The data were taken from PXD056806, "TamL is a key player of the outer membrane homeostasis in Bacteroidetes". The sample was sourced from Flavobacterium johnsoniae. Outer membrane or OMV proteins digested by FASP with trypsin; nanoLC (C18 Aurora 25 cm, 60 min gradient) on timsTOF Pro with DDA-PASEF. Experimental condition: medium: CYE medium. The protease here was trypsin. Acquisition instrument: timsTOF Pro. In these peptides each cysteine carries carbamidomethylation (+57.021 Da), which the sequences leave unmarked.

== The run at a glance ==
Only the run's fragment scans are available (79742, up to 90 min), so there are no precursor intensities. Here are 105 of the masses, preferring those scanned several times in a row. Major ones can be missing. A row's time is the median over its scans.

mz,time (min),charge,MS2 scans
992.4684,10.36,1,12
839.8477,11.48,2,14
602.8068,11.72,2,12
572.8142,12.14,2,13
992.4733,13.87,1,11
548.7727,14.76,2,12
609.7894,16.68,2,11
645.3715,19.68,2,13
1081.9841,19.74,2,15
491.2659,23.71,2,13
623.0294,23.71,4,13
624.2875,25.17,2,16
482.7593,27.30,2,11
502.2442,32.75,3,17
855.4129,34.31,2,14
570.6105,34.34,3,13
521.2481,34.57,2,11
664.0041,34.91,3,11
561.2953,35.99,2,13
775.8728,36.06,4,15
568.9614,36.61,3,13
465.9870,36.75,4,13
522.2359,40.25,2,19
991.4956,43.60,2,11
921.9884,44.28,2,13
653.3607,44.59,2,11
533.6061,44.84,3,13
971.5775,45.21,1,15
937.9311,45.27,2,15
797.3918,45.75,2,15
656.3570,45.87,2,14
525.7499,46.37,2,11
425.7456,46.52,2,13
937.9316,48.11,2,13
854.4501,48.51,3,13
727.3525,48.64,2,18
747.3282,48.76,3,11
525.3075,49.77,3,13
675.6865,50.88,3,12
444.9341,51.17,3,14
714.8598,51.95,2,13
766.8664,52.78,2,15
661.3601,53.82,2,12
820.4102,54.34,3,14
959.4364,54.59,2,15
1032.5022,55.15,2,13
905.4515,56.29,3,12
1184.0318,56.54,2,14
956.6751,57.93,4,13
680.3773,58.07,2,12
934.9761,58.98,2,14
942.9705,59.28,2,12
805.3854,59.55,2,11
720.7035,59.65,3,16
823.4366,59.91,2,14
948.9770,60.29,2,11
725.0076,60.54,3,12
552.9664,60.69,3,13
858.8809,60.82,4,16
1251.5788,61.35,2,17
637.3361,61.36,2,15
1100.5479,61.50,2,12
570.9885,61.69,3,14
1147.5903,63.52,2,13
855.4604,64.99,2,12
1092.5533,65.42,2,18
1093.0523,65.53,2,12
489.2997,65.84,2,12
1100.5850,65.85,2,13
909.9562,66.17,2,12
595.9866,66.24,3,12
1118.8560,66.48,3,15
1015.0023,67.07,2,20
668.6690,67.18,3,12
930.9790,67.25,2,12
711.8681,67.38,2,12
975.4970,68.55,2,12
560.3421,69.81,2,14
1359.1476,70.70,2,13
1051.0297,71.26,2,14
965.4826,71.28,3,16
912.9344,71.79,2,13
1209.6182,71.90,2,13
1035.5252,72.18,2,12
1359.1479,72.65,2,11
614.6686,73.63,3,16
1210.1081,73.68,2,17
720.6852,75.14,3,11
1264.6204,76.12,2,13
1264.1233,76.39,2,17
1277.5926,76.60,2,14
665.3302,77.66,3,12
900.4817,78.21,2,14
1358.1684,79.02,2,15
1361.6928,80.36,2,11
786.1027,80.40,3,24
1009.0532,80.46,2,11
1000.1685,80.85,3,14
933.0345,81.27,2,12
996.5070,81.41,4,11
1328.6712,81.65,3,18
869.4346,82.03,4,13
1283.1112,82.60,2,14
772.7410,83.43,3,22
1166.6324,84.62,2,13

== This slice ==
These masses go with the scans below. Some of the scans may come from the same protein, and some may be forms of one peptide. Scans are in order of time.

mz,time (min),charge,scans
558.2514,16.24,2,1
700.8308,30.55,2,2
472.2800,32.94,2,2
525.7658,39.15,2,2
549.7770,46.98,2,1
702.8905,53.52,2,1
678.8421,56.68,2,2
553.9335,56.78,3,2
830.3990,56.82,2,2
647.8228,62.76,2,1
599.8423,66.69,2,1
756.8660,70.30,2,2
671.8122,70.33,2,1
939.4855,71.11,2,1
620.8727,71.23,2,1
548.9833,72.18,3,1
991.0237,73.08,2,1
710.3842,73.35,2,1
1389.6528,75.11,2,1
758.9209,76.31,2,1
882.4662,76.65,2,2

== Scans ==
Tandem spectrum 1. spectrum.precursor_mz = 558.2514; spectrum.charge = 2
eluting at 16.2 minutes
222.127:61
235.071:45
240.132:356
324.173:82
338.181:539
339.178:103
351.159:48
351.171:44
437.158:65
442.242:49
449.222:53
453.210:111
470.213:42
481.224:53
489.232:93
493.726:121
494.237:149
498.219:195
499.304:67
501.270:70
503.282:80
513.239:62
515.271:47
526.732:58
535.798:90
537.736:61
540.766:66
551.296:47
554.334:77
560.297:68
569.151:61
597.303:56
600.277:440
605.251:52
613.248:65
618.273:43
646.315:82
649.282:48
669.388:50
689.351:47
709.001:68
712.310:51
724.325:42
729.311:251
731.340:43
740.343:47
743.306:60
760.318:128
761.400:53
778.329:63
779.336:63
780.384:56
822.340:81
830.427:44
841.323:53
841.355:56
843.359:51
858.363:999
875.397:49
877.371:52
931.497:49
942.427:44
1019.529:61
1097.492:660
Putative IDs:
  EKEEFDYR: 0.99
Identified fragments:
240.132 → b2-H2O+
338.181 → y2+
453.210 → y3+
493.726 → y7++
498.219 → b4-H2O+
600.277 → y4+
729.311 → y5+
760.318 → b6-H2O+
778.329 → b6+
779.336 → b6+ M+1
841.323 → y6-NH3+
858.363 → y6+

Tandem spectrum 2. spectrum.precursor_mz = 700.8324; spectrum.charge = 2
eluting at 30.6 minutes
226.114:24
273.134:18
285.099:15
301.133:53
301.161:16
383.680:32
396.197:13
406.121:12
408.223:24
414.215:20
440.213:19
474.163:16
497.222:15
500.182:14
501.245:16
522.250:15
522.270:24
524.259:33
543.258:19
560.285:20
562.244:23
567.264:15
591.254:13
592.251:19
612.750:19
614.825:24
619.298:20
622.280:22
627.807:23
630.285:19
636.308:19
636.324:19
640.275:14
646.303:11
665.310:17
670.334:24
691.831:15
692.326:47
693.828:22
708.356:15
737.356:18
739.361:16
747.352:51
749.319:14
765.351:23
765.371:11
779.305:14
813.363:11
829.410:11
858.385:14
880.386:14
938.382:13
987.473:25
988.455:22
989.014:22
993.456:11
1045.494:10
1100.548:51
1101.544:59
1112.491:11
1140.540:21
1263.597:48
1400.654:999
Putative IDs:
  HYLSYTNNFNK: 0.99
Identified fragments:
273.134 → a2+
301.133 → b2+
396.197 → b3-H2O+
408.223 → y3+
414.215 → b3+
497.222 → b8++
501.245 → b4+
522.270 → y4+
562.244 → b9-NH3++
636.308 → y5+
646.303 → b5-H2O+
691.831 → p-H2O++
692.326 → p-NH3++
737.356 → y6+
747.352 → b6-H2O+
765.351 → b6+
987.473 → y8+
993.456 → b8+
1100.548 → y9+
1101.544 → y9+ M+1
1263.597 → y10+
1400.654 → p+

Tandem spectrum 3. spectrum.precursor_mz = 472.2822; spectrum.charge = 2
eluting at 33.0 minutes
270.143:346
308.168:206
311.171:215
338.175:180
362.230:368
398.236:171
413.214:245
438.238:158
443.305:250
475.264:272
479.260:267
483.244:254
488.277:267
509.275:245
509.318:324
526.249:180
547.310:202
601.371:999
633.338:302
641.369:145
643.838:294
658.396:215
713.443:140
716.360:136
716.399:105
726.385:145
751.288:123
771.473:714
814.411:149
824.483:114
Putative IDs:
  TAIGLGANVK: 0.85
  anything else: 0.15
Identified fragments:
488.277 → y5+
601.371 → y6+
641.369 → y7-NH3+
658.396 → y7+
771.473 → y8+

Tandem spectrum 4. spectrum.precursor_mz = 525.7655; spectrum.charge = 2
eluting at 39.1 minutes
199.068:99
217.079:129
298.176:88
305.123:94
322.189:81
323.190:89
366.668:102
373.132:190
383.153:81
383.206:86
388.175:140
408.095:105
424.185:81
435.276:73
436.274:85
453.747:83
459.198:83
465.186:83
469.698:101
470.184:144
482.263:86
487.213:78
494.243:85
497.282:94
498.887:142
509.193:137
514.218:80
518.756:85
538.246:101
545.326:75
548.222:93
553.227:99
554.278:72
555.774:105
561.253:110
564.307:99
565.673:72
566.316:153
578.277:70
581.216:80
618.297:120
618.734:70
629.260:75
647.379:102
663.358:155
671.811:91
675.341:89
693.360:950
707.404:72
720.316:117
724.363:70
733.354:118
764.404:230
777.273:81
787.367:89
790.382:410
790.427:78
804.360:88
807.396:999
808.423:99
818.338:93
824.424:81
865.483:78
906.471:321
Putative IDs:
  GSVNEEIFR: 0.99
Identified fragments:
322.189 → y2+
435.276 → y3+
470.184 → b5-NH3+
487.213 → b5+
564.307 → y4+
675.341 → y5-H2O+
693.360 → y5+
790.382 → y6-NH3+
807.396 → y6+
906.471 → y7+

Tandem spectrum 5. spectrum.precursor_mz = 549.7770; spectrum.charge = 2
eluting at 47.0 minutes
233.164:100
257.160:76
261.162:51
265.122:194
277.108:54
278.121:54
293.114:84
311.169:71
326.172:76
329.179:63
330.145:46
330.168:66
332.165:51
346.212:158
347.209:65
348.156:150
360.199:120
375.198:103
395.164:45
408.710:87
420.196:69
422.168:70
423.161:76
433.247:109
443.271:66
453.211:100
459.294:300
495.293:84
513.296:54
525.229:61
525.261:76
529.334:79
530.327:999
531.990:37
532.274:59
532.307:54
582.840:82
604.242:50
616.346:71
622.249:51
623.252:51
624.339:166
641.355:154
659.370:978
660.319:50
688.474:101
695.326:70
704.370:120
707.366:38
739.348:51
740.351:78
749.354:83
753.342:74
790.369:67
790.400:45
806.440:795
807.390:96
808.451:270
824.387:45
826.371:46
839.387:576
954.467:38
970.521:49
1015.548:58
Putative IDs:
  EYFEALAQK: 0.99
Identified fragments:
257.160 → y5-NH3++
265.122 → a2+
293.114 → b2+
329.179 → y3-NH3+
330.145 → int. FEA-H2O
346.212 → y3+
348.156 → int. FEA
422.168 → b3-H2O+
459.294 → y4+
513.296 → y5-NH3+
530.327 → y5+
622.249 → b5-H2O+
641.355 → y6-H2O+
659.370 → y6+
753.342 → b6+
806.440 → y7+
824.387 → b7+

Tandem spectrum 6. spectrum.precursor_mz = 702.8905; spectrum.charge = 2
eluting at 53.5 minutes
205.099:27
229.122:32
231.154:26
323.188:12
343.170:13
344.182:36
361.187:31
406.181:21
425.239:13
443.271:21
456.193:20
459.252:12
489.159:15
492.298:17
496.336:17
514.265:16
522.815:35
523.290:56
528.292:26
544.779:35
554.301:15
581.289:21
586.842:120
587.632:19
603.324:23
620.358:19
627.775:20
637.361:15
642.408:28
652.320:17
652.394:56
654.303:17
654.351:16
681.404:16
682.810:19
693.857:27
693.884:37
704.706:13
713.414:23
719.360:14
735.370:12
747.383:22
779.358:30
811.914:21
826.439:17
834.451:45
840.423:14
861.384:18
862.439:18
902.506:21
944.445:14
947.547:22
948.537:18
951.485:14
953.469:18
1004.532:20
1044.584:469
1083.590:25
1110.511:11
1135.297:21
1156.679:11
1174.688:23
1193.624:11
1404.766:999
Putative IDs:
  MTKPLVDQGIFR: 0.99
Identified fragments:
205.099 → a2+
361.187 → b3+
425.239 → int. PLVD
492.298 → y4+
554.301 → b5-NH3+
586.842 → y10++
603.324 → y5-NH3+
620.358 → y5+
637.361 → y11++
652.394 → b6-H2O+
693.884 → p-H2O++
735.370 → y6+
834.451 → y7+
947.547 → y8+
953.469 → b9-NH3+
1044.584 → y9+
1083.590 → b10+
1404.766 → p+

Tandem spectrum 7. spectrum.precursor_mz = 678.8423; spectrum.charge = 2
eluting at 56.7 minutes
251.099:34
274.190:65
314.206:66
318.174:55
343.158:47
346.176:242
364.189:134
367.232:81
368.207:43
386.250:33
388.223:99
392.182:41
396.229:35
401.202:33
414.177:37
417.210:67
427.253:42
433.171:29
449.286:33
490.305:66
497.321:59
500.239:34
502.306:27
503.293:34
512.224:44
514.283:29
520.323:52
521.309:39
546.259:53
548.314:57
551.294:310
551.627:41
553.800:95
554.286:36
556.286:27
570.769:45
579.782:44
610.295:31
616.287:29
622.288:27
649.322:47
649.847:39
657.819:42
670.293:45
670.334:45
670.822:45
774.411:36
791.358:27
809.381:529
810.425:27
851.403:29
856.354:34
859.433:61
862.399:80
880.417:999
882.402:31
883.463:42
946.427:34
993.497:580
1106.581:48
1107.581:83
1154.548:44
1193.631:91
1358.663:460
Putative IDs:
  YSILAEEYNVR: 0.99
Identified fragments:
251.099 → b2+
274.190 → y2+
314.206 → int. SIL
346.176 → b3-H2O+
364.189 → b3+
388.223 → y3+
548.314 → b5+
551.294 → y4+
553.800 → y9++
670.334 → p-NH3++
791.358 → y6-H2O+
809.381 → y6+
862.399 → y7-H2O+
880.417 → y7+
993.497 → y8+
1106.581 → y9+
1193.631 → y10+

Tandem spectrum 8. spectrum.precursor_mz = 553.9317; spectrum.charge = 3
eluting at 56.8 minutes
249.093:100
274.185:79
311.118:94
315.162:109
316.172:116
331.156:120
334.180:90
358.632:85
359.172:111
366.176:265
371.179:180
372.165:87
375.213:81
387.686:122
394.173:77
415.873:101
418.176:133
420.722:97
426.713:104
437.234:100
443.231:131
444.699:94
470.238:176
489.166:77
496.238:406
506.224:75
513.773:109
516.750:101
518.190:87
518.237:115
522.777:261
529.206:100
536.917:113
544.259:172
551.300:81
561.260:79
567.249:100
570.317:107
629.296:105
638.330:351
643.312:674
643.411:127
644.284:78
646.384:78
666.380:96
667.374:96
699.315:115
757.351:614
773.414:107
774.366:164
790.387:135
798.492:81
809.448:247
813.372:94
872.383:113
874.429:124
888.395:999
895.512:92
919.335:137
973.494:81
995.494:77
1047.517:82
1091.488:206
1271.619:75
Putative IDs:
  CPIVVSETMVEHMK: 0.99
Identified fragments:
366.176 → int. VEH
371.179 → b3+
387.686 → y6++
470.238 → b4+
544.259 → y4+
551.300 → b5-H2O+
638.330 → b6-H2O+
643.312 → y5+
757.351 → b13++
774.366 → y6+
1091.488 → y9+
1271.619 → y11-H2O+

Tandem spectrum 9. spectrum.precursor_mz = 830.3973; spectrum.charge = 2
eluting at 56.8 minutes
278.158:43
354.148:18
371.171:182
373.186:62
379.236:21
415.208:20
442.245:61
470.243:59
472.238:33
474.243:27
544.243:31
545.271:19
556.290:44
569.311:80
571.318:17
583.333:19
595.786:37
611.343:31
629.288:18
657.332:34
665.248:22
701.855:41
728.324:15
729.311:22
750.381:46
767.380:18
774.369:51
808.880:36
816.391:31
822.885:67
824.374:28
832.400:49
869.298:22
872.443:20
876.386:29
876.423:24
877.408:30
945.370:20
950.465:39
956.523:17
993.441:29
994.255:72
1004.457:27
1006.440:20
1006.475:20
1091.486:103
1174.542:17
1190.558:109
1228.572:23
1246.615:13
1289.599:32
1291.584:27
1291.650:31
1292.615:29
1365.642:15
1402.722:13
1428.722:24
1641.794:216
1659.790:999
The same neutral mass as scan 8, in a different charge state and at about the same time. Shared peaks include scan 8's b3+, b4+, y6+ and y9+.
Putative IDs:
  CPIVVSETMVEHMK: 0.99
Identified fragments:
278.158 → y2+
371.171 → b3+
415.208 → y3+
442.245 → a4+
470.243 → b4+
569.311 → b5+
595.786 → y10++
701.855 → y12++
750.381 → y13++
767.380 → b7-H2O+
774.369 → y6+
1004.457 → y8+
1091.486 → y9+
1190.558 → y10+
1289.599 → y11+
1402.722 → y12+
1659.790 → p+

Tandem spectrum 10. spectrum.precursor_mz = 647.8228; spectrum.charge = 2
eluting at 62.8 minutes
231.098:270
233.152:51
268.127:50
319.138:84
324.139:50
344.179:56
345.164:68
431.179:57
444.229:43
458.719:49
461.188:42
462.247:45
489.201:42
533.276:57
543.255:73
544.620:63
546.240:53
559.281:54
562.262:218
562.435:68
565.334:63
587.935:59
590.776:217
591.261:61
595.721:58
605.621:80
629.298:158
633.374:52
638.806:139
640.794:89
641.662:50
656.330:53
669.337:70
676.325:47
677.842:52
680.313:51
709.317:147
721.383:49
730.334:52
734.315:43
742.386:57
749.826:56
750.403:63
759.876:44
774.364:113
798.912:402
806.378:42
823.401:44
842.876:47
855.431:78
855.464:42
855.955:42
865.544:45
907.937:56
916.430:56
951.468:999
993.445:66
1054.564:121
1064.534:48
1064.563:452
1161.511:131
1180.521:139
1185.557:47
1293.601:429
Putative IDs:
  TELPANFFGNGK: 0.90
Identified fragments:
231.098 → b2+
319.138 → int. FGN
344.179 → b3+
669.337 → y6+
951.468 → y9+
1064.563 → y10+

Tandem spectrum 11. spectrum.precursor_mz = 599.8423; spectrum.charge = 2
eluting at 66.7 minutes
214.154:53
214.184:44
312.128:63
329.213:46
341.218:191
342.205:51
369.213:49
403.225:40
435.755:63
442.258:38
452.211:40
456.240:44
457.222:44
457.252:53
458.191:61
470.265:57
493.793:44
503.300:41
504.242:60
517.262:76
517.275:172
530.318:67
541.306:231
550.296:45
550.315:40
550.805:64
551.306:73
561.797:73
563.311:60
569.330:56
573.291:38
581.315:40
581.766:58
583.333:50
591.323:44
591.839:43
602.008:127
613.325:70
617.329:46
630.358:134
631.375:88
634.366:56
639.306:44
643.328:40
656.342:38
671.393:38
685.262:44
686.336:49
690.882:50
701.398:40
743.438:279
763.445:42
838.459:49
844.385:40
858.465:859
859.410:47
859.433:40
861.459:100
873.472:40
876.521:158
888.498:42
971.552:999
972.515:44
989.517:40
Putative IDs:
  VQIDLLNVER: 0.99
Identified fragments:
341.218 → b3+
403.225 → y3+
456.240 → b4+
517.275 → y4+
541.306 → y9-H2O++
550.315 → y9++
569.330 → b5+
591.323 → p-NH3++
613.325 → y5-NH3+
630.358 → y5+
743.438 → y6+
858.465 → y7+
971.552 → y8+

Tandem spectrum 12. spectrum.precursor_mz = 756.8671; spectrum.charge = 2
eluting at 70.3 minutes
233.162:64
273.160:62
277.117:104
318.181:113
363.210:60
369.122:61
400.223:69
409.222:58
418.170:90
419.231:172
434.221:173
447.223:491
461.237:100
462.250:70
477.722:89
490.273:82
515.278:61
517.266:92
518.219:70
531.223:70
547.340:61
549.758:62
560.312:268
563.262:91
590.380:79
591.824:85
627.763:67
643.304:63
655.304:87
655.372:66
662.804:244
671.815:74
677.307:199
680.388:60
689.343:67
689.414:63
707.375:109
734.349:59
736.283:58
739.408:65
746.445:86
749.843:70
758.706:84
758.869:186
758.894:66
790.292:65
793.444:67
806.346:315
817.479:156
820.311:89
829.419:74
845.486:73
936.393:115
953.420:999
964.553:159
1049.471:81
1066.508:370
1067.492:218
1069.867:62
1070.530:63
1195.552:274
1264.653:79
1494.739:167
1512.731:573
Putative IDs:
  AVFEIFENETDAK: 0.99
Identified fragments:
277.117 → int. FE
318.181 → b3+
419.231 → a4+
434.221 → y4+
447.223 → b4+
560.312 → b5+
563.262 → y5+
662.804 → y11-H2O++
671.815 → y11++
677.307 → y6+
707.375 → b6+
806.346 → y7+
936.393 → y8-NH3+
953.420 → y8+
1049.471 → y9-NH3+
1066.508 → y9+
1195.552 → y10+

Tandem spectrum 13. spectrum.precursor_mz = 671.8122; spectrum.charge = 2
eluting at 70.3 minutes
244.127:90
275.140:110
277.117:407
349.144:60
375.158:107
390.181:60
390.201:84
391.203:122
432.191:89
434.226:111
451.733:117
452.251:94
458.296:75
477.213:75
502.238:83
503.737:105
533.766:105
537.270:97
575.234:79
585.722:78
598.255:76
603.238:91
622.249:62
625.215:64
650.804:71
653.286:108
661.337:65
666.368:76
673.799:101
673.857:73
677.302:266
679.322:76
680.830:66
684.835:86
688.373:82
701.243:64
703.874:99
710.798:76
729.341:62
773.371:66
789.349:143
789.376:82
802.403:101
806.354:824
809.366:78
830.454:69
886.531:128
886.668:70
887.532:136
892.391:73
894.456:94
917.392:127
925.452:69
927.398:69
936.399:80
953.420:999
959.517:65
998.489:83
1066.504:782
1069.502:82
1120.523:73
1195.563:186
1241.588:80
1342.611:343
Compared with scan 12, this peptide measures about 170.11 Da lighter. Shared peaks include that scan's y4+, y6+, y7+, y8+, y9+ and y10+. Shifted by that mass: that scan's b4+ to 277.117 (b2+ here), b5+ to 390.201 (b3+ here), b6+ to 537.270 (b4+ here).
Putative IDs:
  FEIFENETDAK: 0.99
Identified fragments:
277.117 → b2+
390.201 → b3+
434.226 → y4+
477.213 → y8++
537.270 → b4+
677.302 → y6+
806.354 → y7+
936.399 → y8-NH3+
953.420 → y8+
1066.504 → y9+
1195.563 → y10+
1342.611 → p+

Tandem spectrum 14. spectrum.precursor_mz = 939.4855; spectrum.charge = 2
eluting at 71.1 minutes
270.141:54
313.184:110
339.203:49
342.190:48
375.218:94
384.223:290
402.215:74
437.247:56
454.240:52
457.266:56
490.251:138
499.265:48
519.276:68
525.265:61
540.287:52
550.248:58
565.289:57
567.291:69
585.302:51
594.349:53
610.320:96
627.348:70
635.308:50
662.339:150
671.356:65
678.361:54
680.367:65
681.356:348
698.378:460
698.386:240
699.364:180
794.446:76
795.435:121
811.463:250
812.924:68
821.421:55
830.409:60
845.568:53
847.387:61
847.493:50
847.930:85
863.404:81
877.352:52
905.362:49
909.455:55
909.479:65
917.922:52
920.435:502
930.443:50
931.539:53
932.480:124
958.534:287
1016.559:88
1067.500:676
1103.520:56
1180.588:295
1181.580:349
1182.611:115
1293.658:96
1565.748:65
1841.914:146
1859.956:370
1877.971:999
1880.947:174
Putative IDs:
  AIQASNILFGNSTADDLK: 0.99
Identified fragments:
313.184 → b3+
375.218 → y3+
384.223 → b4+
490.251 → y4+
567.291 → b6-H2O+
585.302 → b6+
662.339 → y6+
680.367 → b7-H2O+
681.356 → b7-NH3+
698.386 → b7+
794.446 → b8-NH3+
811.463 → b8+
863.404 → y8+
920.435 → y9+
958.534 → b9+
1067.500 → y10+
1180.588 → y11+
1293.658 → y12+

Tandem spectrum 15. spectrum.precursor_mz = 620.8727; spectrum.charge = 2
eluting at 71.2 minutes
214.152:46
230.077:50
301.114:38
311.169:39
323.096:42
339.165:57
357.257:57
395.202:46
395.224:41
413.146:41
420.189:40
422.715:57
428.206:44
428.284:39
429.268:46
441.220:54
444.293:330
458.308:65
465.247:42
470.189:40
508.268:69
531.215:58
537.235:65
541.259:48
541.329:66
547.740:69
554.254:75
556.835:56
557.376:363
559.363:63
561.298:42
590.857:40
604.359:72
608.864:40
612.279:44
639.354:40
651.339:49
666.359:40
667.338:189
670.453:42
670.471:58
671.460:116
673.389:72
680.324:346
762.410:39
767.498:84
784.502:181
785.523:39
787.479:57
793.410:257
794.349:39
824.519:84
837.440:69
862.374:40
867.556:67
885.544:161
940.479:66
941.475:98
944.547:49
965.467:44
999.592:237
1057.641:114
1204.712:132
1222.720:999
Putative IDs:
  QLNTNLLGVIR: 0.99
Identified fragments:
214.152 → a2+
339.165 → b3-NH3+
444.293 → y4+
554.254 → b5-NH3+
556.835 → y10++
557.376 → y5+
666.359 → b6-H2O+
667.338 → b6-NH3+
670.453 → y6+
784.502 → y7+
837.440 → b8-NH3+
885.544 → y8+
999.592 → y9+

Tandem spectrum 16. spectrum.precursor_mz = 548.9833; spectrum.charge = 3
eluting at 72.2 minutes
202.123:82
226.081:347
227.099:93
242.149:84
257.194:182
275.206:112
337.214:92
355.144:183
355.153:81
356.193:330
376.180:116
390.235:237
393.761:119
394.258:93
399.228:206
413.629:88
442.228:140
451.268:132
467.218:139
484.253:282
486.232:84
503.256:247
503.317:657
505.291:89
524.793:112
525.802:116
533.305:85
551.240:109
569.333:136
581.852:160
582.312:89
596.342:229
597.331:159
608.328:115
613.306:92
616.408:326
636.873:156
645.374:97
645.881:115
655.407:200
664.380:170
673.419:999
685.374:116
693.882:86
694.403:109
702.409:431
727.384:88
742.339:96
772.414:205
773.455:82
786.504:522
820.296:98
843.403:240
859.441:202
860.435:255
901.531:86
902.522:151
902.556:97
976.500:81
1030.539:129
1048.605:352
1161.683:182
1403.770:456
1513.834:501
Putative IDs:
  IQNQLFDLGIIDKK: 0.99
Identified fragments:
242.149 → b2+
257.194 → y2-H2O+
275.206 → y2+
337.214 → y6++
356.193 → b3+
390.235 → y3+
393.761 → y7++
451.268 → y8++
467.218 → b4-NH3+
484.253 → b4+
503.256 → int. NQLF
503.317 → y4+
597.331 → b5+
616.408 → y5+
636.873 → y11-NH3++
645.374 → y11++
645.881 → y11++ M+1
655.407 → y6-H2O+
673.419 → y6+
693.882 → y12-NH3++
702.409 → y12++
727.384 → b6-NH3+
786.504 → y7+
859.441 → b7+
901.531 → y8+
1048.605 → y9+
1161.683 → y10+
1403.770 → y12+
1513.834 → y13-H2O+

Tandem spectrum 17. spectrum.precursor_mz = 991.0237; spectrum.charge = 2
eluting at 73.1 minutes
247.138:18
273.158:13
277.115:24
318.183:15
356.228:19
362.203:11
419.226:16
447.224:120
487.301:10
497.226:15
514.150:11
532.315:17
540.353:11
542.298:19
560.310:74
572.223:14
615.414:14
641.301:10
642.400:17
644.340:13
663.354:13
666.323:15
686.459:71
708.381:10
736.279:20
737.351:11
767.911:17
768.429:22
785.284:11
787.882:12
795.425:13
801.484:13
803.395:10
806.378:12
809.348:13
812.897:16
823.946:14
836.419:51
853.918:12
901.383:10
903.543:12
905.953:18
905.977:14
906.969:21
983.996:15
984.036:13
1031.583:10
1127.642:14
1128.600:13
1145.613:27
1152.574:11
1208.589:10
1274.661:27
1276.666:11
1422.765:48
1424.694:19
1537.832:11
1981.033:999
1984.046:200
Compared with scan 12, the neutral mass is about 468.31 Da heavier. The peaks in common include that scan's b3+, b4+ and b5+. Shifted by that mass, divided by the ion's charge: scan 12's y5+ to 1031.583 (y9+ here), y6+ to 1145.613 (y10+ here), y7+ to 1274.661 (y11+ here), y11++ to 905.953 (y15++ here).
Putative IDs:
  AVFEIFENETDAKNIIK: 0.99
Identified fragments:
318.183 → b3+
356.228 → int. KNI
447.224 → b4+
532.315 → a5+
542.298 → b5-H2O+
560.310 → b5+
615.414 → y5+
686.459 → y6+
767.911 → y13++
801.484 → y7+
836.419 → b7+
905.953 → y15++
1031.583 → y9+
1128.600 → y10-NH3+
1145.613 → y10+
1274.661 → y11+
1981.033 → p+

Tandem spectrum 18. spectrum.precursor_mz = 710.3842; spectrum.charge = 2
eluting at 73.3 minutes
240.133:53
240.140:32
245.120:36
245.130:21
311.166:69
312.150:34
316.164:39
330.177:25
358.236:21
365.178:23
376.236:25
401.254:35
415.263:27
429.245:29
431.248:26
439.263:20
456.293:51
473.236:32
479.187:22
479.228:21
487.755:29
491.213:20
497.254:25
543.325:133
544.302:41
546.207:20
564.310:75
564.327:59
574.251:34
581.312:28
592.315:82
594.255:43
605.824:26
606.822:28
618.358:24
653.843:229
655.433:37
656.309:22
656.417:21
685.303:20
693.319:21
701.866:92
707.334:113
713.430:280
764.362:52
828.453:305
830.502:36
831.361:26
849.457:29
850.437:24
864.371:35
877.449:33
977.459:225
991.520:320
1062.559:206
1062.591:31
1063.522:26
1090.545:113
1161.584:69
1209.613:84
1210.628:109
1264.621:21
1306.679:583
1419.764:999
Putative IDs:
  LPFAYDGLSPALR: 0.99
Identified fragments:
245.130 → int. PF
316.164 → int. PFA
401.254 → a4+
429.245 → b4+
439.263 → y4-NH3+
456.293 → y4+
479.228 → int. PFAY
487.755 → y9-NH3++
543.325 → y5+
592.315 → b5+
594.255 → int. PFAYD
653.843 → y12++
701.866 → p-NH3++
707.334 → b6+
713.430 → y7+
764.362 → b7+
828.453 → y8+
877.449 → b8+
991.520 → y9+
1062.559 → y10+
1306.679 → y12+
1419.764 → p+
Likely also present: GVTAIIFDEYYK/2 at m/z 709.86, with y3+ 473.236, y7+ 977.459, y8+ 1090.545, y9+ 1161.584

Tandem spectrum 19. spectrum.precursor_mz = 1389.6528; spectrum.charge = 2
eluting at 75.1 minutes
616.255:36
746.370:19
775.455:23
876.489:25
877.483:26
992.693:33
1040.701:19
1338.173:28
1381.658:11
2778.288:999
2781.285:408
Putative IDs:
  NNNCLLQMGGSDQWGNITTGTELVR: 0.60
  anything else: 0.40
Identified fragments:
616.255 → b5+
876.489 → y8+
2778.288 → p+

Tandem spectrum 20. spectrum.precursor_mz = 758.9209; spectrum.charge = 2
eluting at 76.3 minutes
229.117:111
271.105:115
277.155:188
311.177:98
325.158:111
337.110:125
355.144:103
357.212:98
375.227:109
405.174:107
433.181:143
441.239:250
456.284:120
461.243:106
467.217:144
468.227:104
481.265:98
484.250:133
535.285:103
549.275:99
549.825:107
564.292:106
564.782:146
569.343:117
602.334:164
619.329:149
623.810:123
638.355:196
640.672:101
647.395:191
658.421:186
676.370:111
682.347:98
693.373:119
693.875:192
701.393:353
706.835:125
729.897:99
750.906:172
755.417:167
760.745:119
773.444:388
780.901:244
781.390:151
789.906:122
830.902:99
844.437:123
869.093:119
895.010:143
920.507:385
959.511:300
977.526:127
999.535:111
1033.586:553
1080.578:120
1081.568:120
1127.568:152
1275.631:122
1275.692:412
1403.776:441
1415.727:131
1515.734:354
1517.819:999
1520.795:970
Relative to scan 16, this peptide measures about 128.10 Da lighter. The peaks in common include that scan's b4+. Moved by the same mass, divided by the ion's charge: scan 16's y8+ to 773.444 (y7+ here), y9+ to 920.507 (y8+ here), y10+ to 1033.586 (y9+ here), y12+ to 1275.692 (y11+ here), y12++ to 638.355 (y11++ here).
Putative IDs:
  IQNQLFDLGIIDK: 0.99
Identified fragments:
357.212 → y3-H2O+
375.227 → y3+
467.217 → b4-NH3+
484.250 → b4+
638.355 → y11++
658.421 → y6+
693.373 → y12-H2O++
693.875 → y12-NH3++
755.417 → y7-H2O+
773.444 → y7+
920.507 → y8+
1033.586 → y9+
1275.692 → y11+
1403.776 → y12+

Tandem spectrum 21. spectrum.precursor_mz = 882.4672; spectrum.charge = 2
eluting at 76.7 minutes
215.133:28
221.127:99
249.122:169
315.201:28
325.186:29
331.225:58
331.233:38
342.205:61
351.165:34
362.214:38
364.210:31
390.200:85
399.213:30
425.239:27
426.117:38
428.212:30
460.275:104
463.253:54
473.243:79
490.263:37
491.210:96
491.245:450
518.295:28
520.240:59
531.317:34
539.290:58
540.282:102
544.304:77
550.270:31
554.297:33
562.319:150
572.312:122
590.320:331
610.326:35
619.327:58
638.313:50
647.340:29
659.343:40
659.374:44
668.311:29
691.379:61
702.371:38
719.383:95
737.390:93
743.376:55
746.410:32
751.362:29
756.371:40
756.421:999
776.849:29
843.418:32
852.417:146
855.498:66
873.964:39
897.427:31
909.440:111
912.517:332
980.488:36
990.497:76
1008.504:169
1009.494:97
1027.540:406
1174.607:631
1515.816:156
Putative IDs:
  TFLEVFDGVPQAEIAK: 0.99
Identified fragments:
221.127 → a2+
249.122 → b2+
325.186 → int. VPQ
331.233 → y3+
342.205 → int. LEV
362.214 → b3+
390.200 → int. FLE
460.275 → y4+
463.253 → a4+
473.243 → b4-H2O+
491.245 → b4+
531.317 → y5+
572.312 → b5-H2O+
590.320 → b5+
659.374 → y6+
719.383 → b6-H2O+
737.390 → b6+
756.421 → y7+
852.417 → b7+
855.498 → y8+
873.964 → p-NH3++
909.440 → b8+
912.517 → y9+
990.497 → b9-H2O+
1008.504 → b9+
1027.540 → y10+
1174.607 → y11+
1515.816 → y14+

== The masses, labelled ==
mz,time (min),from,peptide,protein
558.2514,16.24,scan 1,EKEEFDYR,Na+/H+ antiporter (A5FCK8)
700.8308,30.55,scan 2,HYLSYTNNFNK,Superoxide dismutase (A0A1M5PEC3)
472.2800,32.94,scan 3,TAIGLGANVK,alanine dehydrogenase (A0A1M6TTI4)
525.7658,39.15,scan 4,GSVNEEIFR,Na+/H+ antiporter (A5FCK8)
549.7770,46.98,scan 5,EYFEALAQK,alanine dehydrogenase (A0A1M6TTI4)
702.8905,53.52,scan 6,MTKPLVDQGIFR,"ABC-type nitrate/sulfonate/bicarbonate transport system, substrate-binding protein (A0A1M6TME9)"
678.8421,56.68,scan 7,YSILAEEYNVR,Na+/H+ antiporter (A5FCK8)
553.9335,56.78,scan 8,CPIVVSETMVEHMK,alanine dehydrogenase (A0A1M6TTI4)
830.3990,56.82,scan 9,CPIVVSETMVEHMK,alanine dehydrogenase (A0A1M6TTI4)
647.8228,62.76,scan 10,TELPANFFGNGK,Na+/H+ antiporter (A5FCK8)
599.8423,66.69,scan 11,VQIDLLNVER,Na+/H+ antiporter (A5FCK8)
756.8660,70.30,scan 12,AVFEIFENETDAK,Phosphate transport regulator (A0A1M7BC86)
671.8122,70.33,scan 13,FEIFENETDAK,Phosphate transport regulator (A0A1M7BC86)
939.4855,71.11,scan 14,AIQASNILFGNSTADDLK,tyrS
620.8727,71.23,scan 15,QLNTNLLGVIR,Short-chain dehydrogenase/reductase SDR (A5FKC8)
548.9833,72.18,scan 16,IQNQLFDLGIIDKK,"ABC-type nitrate/sulfonate/bicarbonate transport system, substrate-binding protein (A0A1M6TME9)"
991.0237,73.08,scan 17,AVFEIFENETDAKNIIK,Phosphate transport regulator (A0A1M7BC86)
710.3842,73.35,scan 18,LPFAYDGLSPALR,Superoxide dismutase (A0A1M5PEC3)
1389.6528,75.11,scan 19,NNNCLLQMGGSDQWGNITTGTELVR (uncertain),"tyrS, if the peptide is right"
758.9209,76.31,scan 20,IQNQLFDLGIIDK,"ABC-type nitrate/sulfonate/bicarbonate transport system, substrate-binding protein (A0A1M6TME9)"
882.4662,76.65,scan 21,TFLEVFDGVPQAEIAK,tyrS

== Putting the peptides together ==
- Scans 1, 4, 7, 10 and 11: 5 peptides of Na+/H+ antiporter (Fjoh_4062, A5FCK8). These scans cover residues 336-343, 412-422, 462-473, 486-495 and 505-513 of its 533 residues.
- Scans 2 and 18: 2 peptides of Superoxide dismutase (SAMN05444388_105342, A0A1M5PEC3). These scans cover residues 61-73 and 84-94 of its 260 residues.
- Scans 3, 5, 8 and 9: 3 peptides of alanine dehydrogenase (SAMN05444388_11076, A0A1M6TTI4). These scans cover residues 130-138, 214-223 and 273-286 of its 399 residues.
- Scans 6, 16 and 20: 3 peptides of ABC-type nitrate/sulfonate/bicarbonate transport system, substrate-binding protein (SAMN05444388_110151, A0A1M6TME9). These scans cover residues 164-175 and 260-273 of its 283 residues.
- Scans 12, 13 and 17: 3 peptides of Phosphate transport regulator (SAMN05444388_105325, A0A1M7BC86). These scans cover residues 168-184 of its 214 residues.
- Scans 14 and 21: 2 peptides of Tyrosine--tRNA ligase (tyrS, A5FMI1). These scans cover residues 319-336 and 342-357 of its 431 residues. Scan 19 may belong here too.